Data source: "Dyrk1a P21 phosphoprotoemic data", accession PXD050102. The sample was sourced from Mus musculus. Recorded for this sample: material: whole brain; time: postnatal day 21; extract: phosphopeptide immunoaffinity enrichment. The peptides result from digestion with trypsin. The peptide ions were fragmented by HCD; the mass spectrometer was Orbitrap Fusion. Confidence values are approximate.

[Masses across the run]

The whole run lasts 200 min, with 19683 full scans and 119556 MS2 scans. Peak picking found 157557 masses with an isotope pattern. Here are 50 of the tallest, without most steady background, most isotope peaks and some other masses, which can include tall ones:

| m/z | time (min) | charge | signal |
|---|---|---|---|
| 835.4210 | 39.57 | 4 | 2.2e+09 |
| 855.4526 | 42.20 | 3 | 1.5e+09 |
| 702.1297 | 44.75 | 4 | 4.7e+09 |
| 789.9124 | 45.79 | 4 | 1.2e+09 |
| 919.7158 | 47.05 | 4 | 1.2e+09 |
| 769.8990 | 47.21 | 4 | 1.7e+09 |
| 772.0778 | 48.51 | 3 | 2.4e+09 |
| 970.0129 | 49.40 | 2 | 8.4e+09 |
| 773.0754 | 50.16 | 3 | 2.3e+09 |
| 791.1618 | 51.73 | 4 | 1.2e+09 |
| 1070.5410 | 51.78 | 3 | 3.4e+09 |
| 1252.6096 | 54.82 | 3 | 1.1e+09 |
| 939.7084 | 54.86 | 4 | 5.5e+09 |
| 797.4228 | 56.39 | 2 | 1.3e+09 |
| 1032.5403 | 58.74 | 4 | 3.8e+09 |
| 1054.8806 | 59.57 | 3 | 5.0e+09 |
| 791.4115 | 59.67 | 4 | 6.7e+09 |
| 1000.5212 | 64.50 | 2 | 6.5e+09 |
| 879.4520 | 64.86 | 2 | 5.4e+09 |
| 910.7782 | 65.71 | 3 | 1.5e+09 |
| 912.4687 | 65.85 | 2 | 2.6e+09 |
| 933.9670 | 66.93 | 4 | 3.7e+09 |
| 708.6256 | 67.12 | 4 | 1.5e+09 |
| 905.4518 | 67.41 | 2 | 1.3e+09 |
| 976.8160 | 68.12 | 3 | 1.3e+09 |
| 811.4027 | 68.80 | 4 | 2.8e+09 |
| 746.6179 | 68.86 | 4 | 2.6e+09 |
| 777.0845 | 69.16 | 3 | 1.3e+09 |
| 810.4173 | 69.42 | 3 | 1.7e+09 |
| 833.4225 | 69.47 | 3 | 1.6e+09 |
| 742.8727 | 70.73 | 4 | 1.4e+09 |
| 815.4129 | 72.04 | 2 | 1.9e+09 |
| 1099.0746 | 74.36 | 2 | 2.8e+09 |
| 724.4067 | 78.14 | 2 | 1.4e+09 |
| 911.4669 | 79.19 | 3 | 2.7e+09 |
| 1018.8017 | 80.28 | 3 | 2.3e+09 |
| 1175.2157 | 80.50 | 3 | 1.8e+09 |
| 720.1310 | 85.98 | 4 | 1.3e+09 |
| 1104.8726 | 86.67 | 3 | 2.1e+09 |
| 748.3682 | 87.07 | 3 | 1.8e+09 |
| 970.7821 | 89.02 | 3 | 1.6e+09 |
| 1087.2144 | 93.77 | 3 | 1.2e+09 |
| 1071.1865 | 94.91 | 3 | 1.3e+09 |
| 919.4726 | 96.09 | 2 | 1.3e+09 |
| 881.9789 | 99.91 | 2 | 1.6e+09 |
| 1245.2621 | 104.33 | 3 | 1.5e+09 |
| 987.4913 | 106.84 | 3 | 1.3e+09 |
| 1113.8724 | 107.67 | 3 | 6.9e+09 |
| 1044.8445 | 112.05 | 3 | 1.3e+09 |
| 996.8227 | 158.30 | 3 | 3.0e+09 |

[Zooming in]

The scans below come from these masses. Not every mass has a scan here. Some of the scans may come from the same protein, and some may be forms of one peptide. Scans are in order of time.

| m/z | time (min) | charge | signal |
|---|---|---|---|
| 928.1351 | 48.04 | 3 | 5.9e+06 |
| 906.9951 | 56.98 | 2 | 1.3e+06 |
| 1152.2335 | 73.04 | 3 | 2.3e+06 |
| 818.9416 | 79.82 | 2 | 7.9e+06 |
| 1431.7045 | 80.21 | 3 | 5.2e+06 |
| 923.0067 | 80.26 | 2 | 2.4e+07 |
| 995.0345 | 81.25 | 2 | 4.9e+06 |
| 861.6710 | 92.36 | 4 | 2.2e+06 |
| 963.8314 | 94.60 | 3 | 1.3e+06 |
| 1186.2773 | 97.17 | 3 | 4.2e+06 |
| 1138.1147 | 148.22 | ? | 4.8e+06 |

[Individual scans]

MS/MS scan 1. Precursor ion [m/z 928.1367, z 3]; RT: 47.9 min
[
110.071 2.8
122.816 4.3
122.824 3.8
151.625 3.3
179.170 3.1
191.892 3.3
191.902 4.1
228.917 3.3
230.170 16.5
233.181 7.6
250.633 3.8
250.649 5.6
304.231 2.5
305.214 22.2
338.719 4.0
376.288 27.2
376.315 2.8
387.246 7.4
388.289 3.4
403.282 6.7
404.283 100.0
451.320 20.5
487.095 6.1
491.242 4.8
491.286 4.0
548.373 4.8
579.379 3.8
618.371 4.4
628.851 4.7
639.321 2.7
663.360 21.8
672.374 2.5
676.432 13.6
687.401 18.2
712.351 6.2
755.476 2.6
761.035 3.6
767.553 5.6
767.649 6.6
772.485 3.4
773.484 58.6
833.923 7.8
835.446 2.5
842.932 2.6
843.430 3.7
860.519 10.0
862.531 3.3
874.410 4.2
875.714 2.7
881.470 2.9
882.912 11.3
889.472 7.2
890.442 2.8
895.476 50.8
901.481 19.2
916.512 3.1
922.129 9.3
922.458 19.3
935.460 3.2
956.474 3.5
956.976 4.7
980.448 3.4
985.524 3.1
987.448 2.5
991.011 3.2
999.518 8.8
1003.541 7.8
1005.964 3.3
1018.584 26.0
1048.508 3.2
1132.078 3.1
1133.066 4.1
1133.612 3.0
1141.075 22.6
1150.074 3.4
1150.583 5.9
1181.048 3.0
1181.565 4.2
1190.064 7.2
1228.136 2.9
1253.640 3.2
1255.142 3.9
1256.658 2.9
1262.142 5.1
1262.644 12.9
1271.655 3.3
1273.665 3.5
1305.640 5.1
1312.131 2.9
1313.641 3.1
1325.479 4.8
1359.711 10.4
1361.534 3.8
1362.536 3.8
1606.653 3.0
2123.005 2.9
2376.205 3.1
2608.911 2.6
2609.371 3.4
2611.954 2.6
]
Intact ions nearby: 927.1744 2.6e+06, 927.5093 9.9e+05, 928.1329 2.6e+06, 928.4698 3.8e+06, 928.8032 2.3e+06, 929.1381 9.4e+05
Peaks accounted for: 451.320 (y(1)), 579.379 (y(2)), 676.432 (y(3)), 338.719 (y(3)^2+), 773.484 (y(4)), 387.246 (y(4)^2+), 860.519 (y(5)), 1018.584 (y(7)), 1133.612 (y(8)), 1262.644 (y(9)), 1359.711 (y(10)), 890.442 (y(13)^2+), 1048.508 (y(16)^2+), 1190.064 (y(19)^2+), 404.283 (b(1)), 687.401 (b(4)), 916.512 (b(6)), 1003.541 (b(7)), 628.851 (b(9)^2+), 712.351 (b(10)^2+), 882.912 (b(13)^2+), 755.476 (y(4)-18), 999.518 (y(16)-98^2+), 1141.075 (y(19)-98^2+), 1181.048 (y(19)-18^2+), 985.524 (b(7)-18), 663.360 (b(10)-98^2+), 833.923 (b(13)-98^2+), 956.474 (b(16)-98^2+), 376.288 (a(1)), 895.476 (parent-98^3+), 922.129 (parent-18^3+), 922.458 (parent-17^3+), 305.214 (tag ion), 956.976 (b(16)-98^2+ isotope)
Possible sequences:
1. [+304.2071]-VPADTQSPRS[+79.9663]PEN[+0.9840]GTSPPQK[+304.2071], probability 90%

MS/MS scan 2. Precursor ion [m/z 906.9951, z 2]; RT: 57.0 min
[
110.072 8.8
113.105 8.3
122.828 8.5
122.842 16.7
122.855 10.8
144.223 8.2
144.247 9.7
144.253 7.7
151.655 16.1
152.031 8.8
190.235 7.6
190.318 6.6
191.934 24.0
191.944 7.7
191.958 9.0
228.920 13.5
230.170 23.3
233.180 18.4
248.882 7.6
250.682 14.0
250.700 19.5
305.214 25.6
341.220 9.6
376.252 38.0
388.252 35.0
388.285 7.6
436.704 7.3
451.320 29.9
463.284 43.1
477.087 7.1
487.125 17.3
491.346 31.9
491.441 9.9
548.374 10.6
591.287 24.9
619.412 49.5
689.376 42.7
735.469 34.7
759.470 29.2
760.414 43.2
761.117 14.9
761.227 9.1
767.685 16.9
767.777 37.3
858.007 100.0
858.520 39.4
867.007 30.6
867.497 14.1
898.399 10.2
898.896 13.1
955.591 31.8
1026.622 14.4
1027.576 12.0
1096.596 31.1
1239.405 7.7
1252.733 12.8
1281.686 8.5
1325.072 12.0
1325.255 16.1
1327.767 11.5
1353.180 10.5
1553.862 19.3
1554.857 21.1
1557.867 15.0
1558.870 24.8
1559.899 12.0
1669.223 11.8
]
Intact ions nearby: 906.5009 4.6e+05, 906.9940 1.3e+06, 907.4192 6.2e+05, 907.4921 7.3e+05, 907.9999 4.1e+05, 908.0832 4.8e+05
Peaks accounted for: 451.320 (y(1)), 619.412 (y(3)), 376.252 (b(1)), 463.284 (b(2)), 689.376 (b(4)), 760.414 (b(5)), 1027.576 (b(8)), 759.470 (y(5)-98), 955.591 (y(7)-98), 1026.622 (y(8)-98), 1252.733 (y(10)-98), 1096.596 (b(9)-98), 858.007 (parent-98^2+), 305.214 (tag ion)
Possible sequences:
1. [+304.2071]-ASPEAPVAS[+79.9663]PAK[+304.2071], probability 99%

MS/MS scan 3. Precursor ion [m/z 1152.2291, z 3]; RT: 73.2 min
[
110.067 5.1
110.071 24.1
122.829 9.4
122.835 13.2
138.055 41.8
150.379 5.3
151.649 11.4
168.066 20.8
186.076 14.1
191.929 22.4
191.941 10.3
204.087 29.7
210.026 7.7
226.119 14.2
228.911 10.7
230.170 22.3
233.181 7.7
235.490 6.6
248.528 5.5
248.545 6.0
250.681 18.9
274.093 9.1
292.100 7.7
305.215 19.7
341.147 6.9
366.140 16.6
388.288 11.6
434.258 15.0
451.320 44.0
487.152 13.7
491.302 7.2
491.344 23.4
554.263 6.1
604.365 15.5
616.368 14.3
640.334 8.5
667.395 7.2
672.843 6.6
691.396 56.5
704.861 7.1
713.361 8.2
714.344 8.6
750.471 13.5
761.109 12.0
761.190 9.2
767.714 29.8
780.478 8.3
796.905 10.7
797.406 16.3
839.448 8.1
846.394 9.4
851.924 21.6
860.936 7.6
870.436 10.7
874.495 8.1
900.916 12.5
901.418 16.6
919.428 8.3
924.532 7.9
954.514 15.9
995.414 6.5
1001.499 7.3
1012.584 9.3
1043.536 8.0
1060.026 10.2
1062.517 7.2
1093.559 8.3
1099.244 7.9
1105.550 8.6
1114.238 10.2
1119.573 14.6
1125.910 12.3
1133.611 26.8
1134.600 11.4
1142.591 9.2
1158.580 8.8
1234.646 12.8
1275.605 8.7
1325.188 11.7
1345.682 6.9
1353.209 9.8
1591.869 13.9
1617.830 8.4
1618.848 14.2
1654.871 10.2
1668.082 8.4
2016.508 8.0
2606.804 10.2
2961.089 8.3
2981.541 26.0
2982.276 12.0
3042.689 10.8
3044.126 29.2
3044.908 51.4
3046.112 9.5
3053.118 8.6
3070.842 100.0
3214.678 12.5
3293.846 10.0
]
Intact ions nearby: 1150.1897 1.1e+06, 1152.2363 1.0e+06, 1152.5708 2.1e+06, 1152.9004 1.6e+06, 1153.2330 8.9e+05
Peaks accounted for: 451.320 (y(1)), 667.395 (y(3)), 780.478 (y(4)), 924.532 (y(6)), 1654.871 (y(13)), 434.258 (b(1)), 604.365 (b(3)), 691.396 (b(4)), 900.916 (b(14)^2+), 954.514 (b(7)-98), 851.924 (b(14)-98^2+), 1119.573 (parent-98^3+), 110.071 (imm(H)), 305.215 (tag ion), 901.418 (b(14)^2+ isotope)
Possible sequences:
1. [+304.2071]-EGLSPPS[+79.9663]PSHSPQDPQVTAM[+15.9949]SGSLSEK[+304.2071], probability 50%
2. [+304.2071]-EGLSPPSPSHS[+79.9663]PQDPQVTAM[+15.9949]SGSLSEK[+304.2071], probability 30%
3. [+304.2071]-EGLSPPSPS[+79.9663]HSPQDPQVTAM[+15.9949]SGSLSEK[+304.2071], probability 5%
These differ only in where the modification sits.

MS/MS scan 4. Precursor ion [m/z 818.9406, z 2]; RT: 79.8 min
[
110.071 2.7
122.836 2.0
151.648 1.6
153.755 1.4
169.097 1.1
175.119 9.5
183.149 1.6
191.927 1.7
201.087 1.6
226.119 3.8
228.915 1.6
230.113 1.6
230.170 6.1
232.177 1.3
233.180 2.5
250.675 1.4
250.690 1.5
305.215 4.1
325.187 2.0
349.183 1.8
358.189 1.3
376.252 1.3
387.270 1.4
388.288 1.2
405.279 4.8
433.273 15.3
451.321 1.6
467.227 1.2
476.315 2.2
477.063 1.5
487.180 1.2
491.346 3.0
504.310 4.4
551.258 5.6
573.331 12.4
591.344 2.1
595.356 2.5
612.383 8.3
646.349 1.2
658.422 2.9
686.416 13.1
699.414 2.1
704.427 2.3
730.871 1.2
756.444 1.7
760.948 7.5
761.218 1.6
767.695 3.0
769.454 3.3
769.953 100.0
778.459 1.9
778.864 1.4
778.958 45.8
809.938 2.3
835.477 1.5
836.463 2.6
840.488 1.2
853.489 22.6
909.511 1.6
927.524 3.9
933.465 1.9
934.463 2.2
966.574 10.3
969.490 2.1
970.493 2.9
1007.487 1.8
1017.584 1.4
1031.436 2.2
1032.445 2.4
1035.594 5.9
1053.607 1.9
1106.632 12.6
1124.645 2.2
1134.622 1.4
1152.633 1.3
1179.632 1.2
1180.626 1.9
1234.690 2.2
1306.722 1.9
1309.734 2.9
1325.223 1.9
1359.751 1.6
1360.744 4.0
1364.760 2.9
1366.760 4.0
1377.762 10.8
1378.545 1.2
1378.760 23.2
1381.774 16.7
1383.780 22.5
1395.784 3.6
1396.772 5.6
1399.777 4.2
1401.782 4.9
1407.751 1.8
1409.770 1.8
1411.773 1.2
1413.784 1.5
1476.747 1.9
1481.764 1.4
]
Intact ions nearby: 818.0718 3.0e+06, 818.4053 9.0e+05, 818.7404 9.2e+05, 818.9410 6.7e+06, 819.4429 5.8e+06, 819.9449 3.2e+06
Peaks accounted for: 175.119 (y(1)), 387.270 (y(3)), 612.383 (y(5)), 699.414 (y(6)), 853.489 (y(8)), 966.574 (y(9)), 433.273 (b(1)), 504.310 (b(2)), 595.356 (y(5)-17), 835.477 (y(8)-18), 836.463 (y(8)-17), 1035.594 (y(10)-98), 1106.632 (y(11)-98), 573.331 (b(3)-98), 686.416 (b(4)-98), 840.488 (b(6)-98), 927.524 (b(7)-98), 1007.487 (b(7)-18), 1152.633 (b(9)-98), 405.279 (a(1)), 476.315 (a(2)), 769.953 (parent-98^2+), 809.938 (parent-18^2+), 226.119 (internal PQ), 325.187 (internal PQV), 467.227 (internal PGSPQ), 305.215 (tag ion)
Possible sequences:
1. [+304.2071]-QAS[+79.9663]LPGSPQVLR, probability 99%

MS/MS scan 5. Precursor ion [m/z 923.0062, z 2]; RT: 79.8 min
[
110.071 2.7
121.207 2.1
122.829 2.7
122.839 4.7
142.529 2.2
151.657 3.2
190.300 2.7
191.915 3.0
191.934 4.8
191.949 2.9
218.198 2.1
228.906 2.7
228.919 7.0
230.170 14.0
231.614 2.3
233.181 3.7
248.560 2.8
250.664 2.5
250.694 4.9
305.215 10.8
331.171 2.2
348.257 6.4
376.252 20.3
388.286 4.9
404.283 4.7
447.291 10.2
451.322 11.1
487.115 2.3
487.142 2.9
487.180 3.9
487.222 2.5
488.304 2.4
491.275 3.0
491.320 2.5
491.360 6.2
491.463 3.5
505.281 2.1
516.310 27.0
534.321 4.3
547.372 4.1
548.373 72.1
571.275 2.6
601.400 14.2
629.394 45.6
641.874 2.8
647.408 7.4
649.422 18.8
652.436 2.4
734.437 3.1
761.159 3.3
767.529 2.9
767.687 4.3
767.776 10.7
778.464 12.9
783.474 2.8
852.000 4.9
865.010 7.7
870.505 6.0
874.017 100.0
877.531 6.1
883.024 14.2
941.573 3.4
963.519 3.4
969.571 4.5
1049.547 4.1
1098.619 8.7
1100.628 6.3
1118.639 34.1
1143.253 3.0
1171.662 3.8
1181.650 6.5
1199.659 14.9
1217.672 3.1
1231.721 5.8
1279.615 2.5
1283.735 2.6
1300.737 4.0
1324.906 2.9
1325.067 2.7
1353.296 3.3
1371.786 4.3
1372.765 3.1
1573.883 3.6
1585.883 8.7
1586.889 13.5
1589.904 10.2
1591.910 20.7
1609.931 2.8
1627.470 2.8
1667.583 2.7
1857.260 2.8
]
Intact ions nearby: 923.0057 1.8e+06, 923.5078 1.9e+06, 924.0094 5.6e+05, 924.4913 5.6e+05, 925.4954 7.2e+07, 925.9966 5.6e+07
Peaks accounted for: 451.322 (y(1)), 548.373 (y(2)), 649.422 (y(3)), 778.464 (y(4)), 877.531 (y(5)), 1118.639 (y(8)), 1231.721 (y(9)), 376.252 (b(1)), 447.291 (b(2)), 1100.628 (y(8)-18), 1300.737 (y(10)-98), 1371.786 (y(11)-98), 516.310 (b(3)-98), 629.394 (b(4)-98), 783.474 (b(6)-98), 870.505 (b(7)-98), 969.571 (b(8)-98), 1098.619 (b(9)-98), 1199.659 (b(10)-98), 348.257 (a(1)), 874.017 (parent-98^2+), 571.275 (internal PGSVET), 305.215 (tag ion)
Possible sequences:
1. [+304.2071]-AAS[+79.9663]LPGSVETPK[+304.2071], probability 98%

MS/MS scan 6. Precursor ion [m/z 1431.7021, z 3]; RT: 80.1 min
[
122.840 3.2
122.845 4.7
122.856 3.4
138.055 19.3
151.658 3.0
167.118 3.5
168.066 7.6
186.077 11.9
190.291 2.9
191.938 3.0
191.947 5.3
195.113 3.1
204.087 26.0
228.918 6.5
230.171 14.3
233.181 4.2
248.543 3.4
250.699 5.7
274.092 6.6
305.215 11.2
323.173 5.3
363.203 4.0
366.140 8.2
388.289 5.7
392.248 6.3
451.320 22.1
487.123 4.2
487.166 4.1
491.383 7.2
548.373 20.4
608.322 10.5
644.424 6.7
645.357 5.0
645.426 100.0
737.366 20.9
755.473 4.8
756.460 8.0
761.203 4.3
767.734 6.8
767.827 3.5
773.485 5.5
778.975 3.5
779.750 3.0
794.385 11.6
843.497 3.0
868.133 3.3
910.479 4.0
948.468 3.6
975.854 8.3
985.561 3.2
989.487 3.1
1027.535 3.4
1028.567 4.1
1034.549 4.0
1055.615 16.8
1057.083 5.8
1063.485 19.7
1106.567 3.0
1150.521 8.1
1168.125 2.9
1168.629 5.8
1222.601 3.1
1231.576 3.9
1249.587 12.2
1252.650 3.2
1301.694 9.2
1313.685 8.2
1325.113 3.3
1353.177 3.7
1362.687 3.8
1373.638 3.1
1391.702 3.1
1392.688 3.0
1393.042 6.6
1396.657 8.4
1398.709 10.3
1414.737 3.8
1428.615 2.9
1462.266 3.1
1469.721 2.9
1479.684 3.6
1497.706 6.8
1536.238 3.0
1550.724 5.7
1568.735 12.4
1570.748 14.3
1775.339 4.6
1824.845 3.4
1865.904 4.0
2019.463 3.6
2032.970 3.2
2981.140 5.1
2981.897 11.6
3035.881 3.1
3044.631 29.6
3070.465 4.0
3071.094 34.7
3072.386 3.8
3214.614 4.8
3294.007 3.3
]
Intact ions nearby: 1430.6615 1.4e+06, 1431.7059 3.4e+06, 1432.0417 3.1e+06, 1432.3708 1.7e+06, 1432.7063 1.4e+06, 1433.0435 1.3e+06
Peaks accounted for: 451.320 (y(1)), 548.373 (y(2)), 645.426 (y(3)), 773.485 (y(4)), 1055.615 (y(7)), 392.248 (b(1)), 608.322 (b(3)), 737.366 (b(4)), 794.385 (b(5)), 948.468 (b(7)), 1063.485 (b(8)), 1150.521 (b(9)), 1249.587 (b(10)), 1396.657 (b(11)), 1497.706 (b(12)), 1568.735 (b(13)), 3070.465 (b(25)), 755.473 (y(4)-18), 756.460 (y(4)-17), 778.975 (y(9)-98^2+), 843.497 (y(10)-98^2+), 1028.567 (y(14)-98^2+), 1057.083 (y(15)-98^2+), 1313.685 (y(20)-98^2+), 1231.576 (b(10)-18), 1479.684 (b(12)-18), 1550.724 (b(13)-18), 1775.339 (b(30)-98^2+), 1398.709 (parent-98^3+), 167.118 (internal PP-28), 195.113 (internal PP), 323.173 (internal QPP), 305.215 (tag ion)
Possible sequences:
1. [+304.2071]-SSEEGPGDSVFTAPAESEGSGPEEK[+304.2071]S[+79.9663]PGQQPPK[+304.2071] via the M+1 peak, probability 99%

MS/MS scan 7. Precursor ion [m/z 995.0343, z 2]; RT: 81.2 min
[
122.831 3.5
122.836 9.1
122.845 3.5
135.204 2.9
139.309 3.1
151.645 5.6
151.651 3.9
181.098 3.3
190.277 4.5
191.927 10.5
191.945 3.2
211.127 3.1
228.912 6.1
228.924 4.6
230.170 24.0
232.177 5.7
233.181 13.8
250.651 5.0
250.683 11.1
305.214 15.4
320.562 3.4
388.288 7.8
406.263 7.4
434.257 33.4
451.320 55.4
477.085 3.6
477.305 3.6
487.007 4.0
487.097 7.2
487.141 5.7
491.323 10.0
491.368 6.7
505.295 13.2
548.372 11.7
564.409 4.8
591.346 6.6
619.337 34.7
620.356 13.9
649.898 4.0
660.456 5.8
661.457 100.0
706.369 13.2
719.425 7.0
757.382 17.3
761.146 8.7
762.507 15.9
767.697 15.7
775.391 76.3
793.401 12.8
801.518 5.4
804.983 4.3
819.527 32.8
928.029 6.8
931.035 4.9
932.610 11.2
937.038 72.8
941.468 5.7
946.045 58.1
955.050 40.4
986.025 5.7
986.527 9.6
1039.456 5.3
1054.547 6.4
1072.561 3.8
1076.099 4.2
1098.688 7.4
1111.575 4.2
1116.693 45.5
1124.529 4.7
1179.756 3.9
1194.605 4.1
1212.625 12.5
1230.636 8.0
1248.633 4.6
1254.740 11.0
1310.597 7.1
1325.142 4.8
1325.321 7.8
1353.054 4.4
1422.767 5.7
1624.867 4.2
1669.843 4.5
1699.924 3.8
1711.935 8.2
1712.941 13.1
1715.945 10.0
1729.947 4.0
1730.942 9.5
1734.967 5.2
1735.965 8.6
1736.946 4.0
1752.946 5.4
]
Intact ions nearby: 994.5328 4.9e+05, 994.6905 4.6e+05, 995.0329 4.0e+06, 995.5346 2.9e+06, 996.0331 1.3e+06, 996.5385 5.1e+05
Peaks accounted for: 451.320 (y(1)), 564.409 (y(2)), 661.457 (y(3)), 762.507 (y(4)), 819.527 (y(5)), 932.610 (y(6)), 1116.693 (y(8)), 434.257 (b(1)), 505.295 (b(2)), 619.337 (b(3)), 706.369 (b(4)), 801.518 (y(5)-18), 1098.688 (y(8)-18), 775.391 (b(5)-98), 1072.561 (b(8)-98), 1230.636 (b(10)-98), 1310.597 (b(10)-18), 406.263 (a(1)), 591.346 (a(3)), 946.045 (parent-98^2+), 986.025 (parent-18^2+), 986.527 (parent-17^2+), 305.214 (tag ion)
Possible sequences:
1. [+304.2071]-EANSS[+79.9663]PSLGTPLK[+304.2071], probability 90%
2. [+304.2071]-EANSSPS[+79.9663]LGTPLK[+304.2071], probability 5%
These differ only in where the modification sits.

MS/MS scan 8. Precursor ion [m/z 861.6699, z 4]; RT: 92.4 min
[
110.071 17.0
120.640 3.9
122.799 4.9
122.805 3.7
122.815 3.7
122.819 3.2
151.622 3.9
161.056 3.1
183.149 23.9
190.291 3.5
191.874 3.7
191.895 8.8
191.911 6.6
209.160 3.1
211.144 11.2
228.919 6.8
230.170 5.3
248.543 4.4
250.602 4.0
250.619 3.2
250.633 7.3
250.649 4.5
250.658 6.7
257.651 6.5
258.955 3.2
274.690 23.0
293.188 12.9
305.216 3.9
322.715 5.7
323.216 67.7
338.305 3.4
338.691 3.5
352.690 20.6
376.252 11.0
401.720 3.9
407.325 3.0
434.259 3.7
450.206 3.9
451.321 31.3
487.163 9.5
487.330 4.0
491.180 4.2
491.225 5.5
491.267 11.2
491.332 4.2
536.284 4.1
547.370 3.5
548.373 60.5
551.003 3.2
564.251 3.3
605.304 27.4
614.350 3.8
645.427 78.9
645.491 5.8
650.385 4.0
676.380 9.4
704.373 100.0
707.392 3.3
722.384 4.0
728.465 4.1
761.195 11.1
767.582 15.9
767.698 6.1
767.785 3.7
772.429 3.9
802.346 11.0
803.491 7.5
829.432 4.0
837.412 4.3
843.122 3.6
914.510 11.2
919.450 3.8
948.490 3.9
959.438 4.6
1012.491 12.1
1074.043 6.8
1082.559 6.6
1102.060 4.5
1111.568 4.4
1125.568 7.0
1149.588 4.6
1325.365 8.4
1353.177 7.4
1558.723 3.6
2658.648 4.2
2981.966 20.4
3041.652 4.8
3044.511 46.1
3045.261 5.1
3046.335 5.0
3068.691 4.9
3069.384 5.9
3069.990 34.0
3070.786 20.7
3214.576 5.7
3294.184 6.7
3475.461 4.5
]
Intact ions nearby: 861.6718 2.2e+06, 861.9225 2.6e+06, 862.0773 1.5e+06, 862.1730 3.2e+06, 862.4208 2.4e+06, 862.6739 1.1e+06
Peaks accounted for: 451.321 (y(1)), 548.373 (y(2)), 274.690 (y(2)^2+), 645.427 (y(3)), 323.216 (y(3)^2+), 803.491 (y(5)), 376.252 (b(1)), 536.284 (b(2)), 802.346 (b(4)), 1012.491 (b(6)), 1125.568 (b(7)), 728.465 (y(4)-18), 1082.559 (y(19)-98^2+), 605.304 (b(3)-98), 704.373 (b(4)-98), 914.510 (b(6)-98), 183.149 (internal PL-28), 211.144 (internal PL), 110.071 (imm(H)), 305.216 (tag ion)
Possible sequences:
1. [+304.2071]-AC[+57.0215]S[+79.9663]VPLLGS[+79.9663]SLDSEHSIHGGTAGTPPK[+304.2071], probability 25%
2. [+304.2071]-AC[+57.0215]S[+79.9663]VPLLGSS[+79.9663]LDSEHSIHGGTAGTPPK[+304.2071], probability 20%
3. [+304.2071]-AC[+57.0215]S[+79.9663]VPLLGSSLDS[+79.9663]EHSIHGGTAGTPPK[+304.2071], probability 20%
4. [+304.2071]-AC[+57.0215]S[+79.9663]VPLLGSSLDSEHS[+79.9663]IHGGTAGTPPK[+304.2071], probability 20%
These differ only in where the modification sits.

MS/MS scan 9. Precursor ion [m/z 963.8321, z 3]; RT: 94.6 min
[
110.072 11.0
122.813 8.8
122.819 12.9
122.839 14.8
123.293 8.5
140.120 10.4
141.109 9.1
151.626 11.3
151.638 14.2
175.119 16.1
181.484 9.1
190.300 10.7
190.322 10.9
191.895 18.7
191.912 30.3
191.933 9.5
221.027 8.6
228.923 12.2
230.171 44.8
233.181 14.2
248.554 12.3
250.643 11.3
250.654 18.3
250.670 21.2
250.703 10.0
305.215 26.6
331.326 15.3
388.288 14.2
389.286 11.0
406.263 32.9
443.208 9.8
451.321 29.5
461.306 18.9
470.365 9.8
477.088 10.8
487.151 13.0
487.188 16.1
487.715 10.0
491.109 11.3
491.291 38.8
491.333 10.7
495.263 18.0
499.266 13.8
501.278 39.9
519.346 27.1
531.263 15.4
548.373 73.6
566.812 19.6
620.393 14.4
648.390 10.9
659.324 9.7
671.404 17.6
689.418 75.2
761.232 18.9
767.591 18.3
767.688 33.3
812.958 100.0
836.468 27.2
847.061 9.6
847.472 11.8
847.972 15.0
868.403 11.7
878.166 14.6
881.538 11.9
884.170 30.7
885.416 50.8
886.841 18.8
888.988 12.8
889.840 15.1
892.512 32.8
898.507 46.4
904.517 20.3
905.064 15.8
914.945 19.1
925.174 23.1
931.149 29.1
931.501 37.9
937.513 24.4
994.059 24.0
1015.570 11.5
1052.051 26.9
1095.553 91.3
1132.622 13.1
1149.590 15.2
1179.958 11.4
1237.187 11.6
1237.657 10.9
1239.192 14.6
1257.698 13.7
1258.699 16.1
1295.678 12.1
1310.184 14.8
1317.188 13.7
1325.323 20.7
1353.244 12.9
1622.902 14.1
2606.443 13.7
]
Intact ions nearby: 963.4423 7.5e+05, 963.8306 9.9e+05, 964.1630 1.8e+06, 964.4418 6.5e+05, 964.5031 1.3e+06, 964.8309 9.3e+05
Peaks accounted for: 175.119 (y(1)), 531.263 (y(5)), 659.324 (y(6)), 885.416 (y(8)), 443.208 (y(8)^2+), 1095.553 (y(10)), 812.958 (y(12)^2+), 1052.051 (y(16)^2+), 406.263 (b(1)), 519.346 (b(2)), 620.393 (b(3)), 847.472 (y(13)-98^2+), 689.418 (b(4)-98), 305.215 (tag ion), 847.972 (y(13)-98^2+ isotope)
Possible sequences:
1. [+304.2071]-TITS[+79.9663]PLTS[+79.9663]PK[+304.2071]PLPEQGANNR, probability 98%

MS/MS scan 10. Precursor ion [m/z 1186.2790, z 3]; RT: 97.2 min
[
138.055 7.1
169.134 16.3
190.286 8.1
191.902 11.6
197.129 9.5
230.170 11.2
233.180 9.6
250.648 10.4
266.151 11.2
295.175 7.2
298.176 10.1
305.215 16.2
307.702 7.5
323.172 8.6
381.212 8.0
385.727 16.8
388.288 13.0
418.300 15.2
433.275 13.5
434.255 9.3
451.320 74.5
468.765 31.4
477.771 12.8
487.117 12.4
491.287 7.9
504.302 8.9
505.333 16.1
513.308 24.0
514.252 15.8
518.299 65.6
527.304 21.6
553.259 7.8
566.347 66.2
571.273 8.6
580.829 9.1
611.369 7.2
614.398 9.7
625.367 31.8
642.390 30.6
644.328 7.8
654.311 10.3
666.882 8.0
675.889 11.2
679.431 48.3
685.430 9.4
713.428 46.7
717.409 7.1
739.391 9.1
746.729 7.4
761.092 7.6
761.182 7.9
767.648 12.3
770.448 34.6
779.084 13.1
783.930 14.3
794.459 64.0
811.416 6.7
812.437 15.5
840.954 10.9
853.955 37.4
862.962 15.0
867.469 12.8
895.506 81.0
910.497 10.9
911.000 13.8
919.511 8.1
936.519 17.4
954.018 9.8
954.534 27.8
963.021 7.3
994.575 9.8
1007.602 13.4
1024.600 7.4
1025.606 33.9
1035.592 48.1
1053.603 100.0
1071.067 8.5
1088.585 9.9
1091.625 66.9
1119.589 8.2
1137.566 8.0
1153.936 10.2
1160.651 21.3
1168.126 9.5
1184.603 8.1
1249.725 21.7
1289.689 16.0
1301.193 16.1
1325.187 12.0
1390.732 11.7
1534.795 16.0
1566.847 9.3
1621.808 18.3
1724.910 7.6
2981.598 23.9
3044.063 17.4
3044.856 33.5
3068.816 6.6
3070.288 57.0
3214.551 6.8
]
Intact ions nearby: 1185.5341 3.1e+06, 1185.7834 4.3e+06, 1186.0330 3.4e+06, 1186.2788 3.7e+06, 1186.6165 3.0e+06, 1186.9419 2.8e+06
Peaks accounted for: 451.320 (y(1)), 566.347 (y(2)), 679.431 (y(3)), 794.459 (y(4)), 895.506 (y(5)), 994.575 (y(6)), 1091.625 (y(7)), 418.300 (b(1)), 505.333 (b(2)), 642.390 (b(3)), 713.428 (b(4)), 770.448 (b(5)), 385.727 (b(5)^2+), 434.255 (b(6)^2+), 954.534 (b(7)), 477.771 (b(7)^2+), 1053.603 (b(8)), 527.304 (b(8)^2+), 1249.725 (b(10)), 625.367 (b(10)^2+), 675.889 (b(11)^2+), 1566.847 (b(13)), 783.930 (b(13)^2+), 812.437 (b(14)^2+), 1724.910 (b(15)), 862.962 (b(15)^2+), 919.511 (b(16)^2+), 963.021 (b(17)^2+), 1160.651 (y(8)-98), 580.829 (y(8)-98^2+), 1289.689 (y(9)-98), 1390.732 (y(10)-98), 739.391 (y(11)-98^2+), 1534.795 (y(12)-98), 811.416 (y(13)-98^2+), 936.519 (b(7)-18), 468.765 (b(7)-18^2+), 1035.592 (b(8)-18), 518.299 (b(8)-18^2+), 666.882 (b(11)-18^2+), 717.409 (b(12)-18^2+), 853.955 (b(15)-18^2+), 910.497 (b(16)-18^2+), 954.018 (b(17)-18^2+), 1184.603 (b(22)-98^2+), 614.398 (a(3)), 685.430 (a(4)), 1025.606 (a(8)), 169.134 (internal VP-28), 197.129 (internal VP), 298.176 (internal PVT), 381.212 (internal PSVP), 514.252 (internal PVTTD), 571.273 (internal PVTTDG), 305.215 (tag ion), 911.000 (b(16)-18^2+ isotope)
Possible sequences:
1. [+304.2071]-LSHAGPSVPVTTDGTLSGSTES[+79.9663]PVTDIDK[+304.2071], probability 99%

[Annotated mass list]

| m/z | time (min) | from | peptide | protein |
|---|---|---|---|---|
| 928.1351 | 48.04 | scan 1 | [+304.2071]-VPADTQSPRS[+79.9663]PEN[+0.9840]GTSPPQK[+304.2071] | Pdzd2 |
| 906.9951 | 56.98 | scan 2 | [+304.2071]-ASPEAPVAS[+79.9663]PAK[+304.2071] | Pdzd2 |
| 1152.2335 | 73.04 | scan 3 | [+304.2071]-EGLSPPS[+79.9663]PSHSPQDPQVTAM[+15.9949]SGSLSEK[+304.2071] (site uncertain) | Pdzd2 |
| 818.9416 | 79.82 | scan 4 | [+304.2071]-QAS[+79.9663]LPGSPQVLR | Pdzd2 |
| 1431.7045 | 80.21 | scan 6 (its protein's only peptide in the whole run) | [+304.2071]-SSEEGPGDSVFTAPAESEGSGPEEK[+304.2071]S[+79.9663]PGQQPPK[+304.2071] via the M+1 peak | Stac2 (rests on one peptide) |
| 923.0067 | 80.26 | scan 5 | [+304.2071]-AAS[+79.9663]LPGSVETPK[+304.2071] | Pdzd2 |
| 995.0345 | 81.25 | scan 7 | [+304.2071]-EANSS[+79.9663]PSLGTPLK[+304.2071] (site uncertain) | Pdzd2 |
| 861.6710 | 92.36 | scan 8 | [+304.2071]-AC[+57.0215]S[+79.9663]VPLLGS[+79.9663]SLDSEHSIHGGTAGTPPK[+304.2071] (only a guess) | Pdzd2, if the peptide is right |
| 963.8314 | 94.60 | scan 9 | [+304.2071]-TITS[+79.9663]PLTS[+79.9663]PK[+304.2071]PLPEQGANNR | Pdzd2 |
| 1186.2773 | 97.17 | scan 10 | [+304.2071]-LSHAGPSVPVTTDGTLSGSTES[+79.9663]PVTDIDK[+304.2071] | Pdzd2 |
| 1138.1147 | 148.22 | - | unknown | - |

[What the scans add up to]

- Scans 1, 2, 3, 4, 5, 7, 9 and 10: 8 peptides of PDZ domain-containing protein 2 (Pdzd2, E9Q1M1). These scans cover residues 840-852, 945-956, 1059-1070, 1094-1113, 1378-1406, 1844-1855, 1929-1948 and 2187-2213 of its 2796 residues. Scan 8 may belong here too.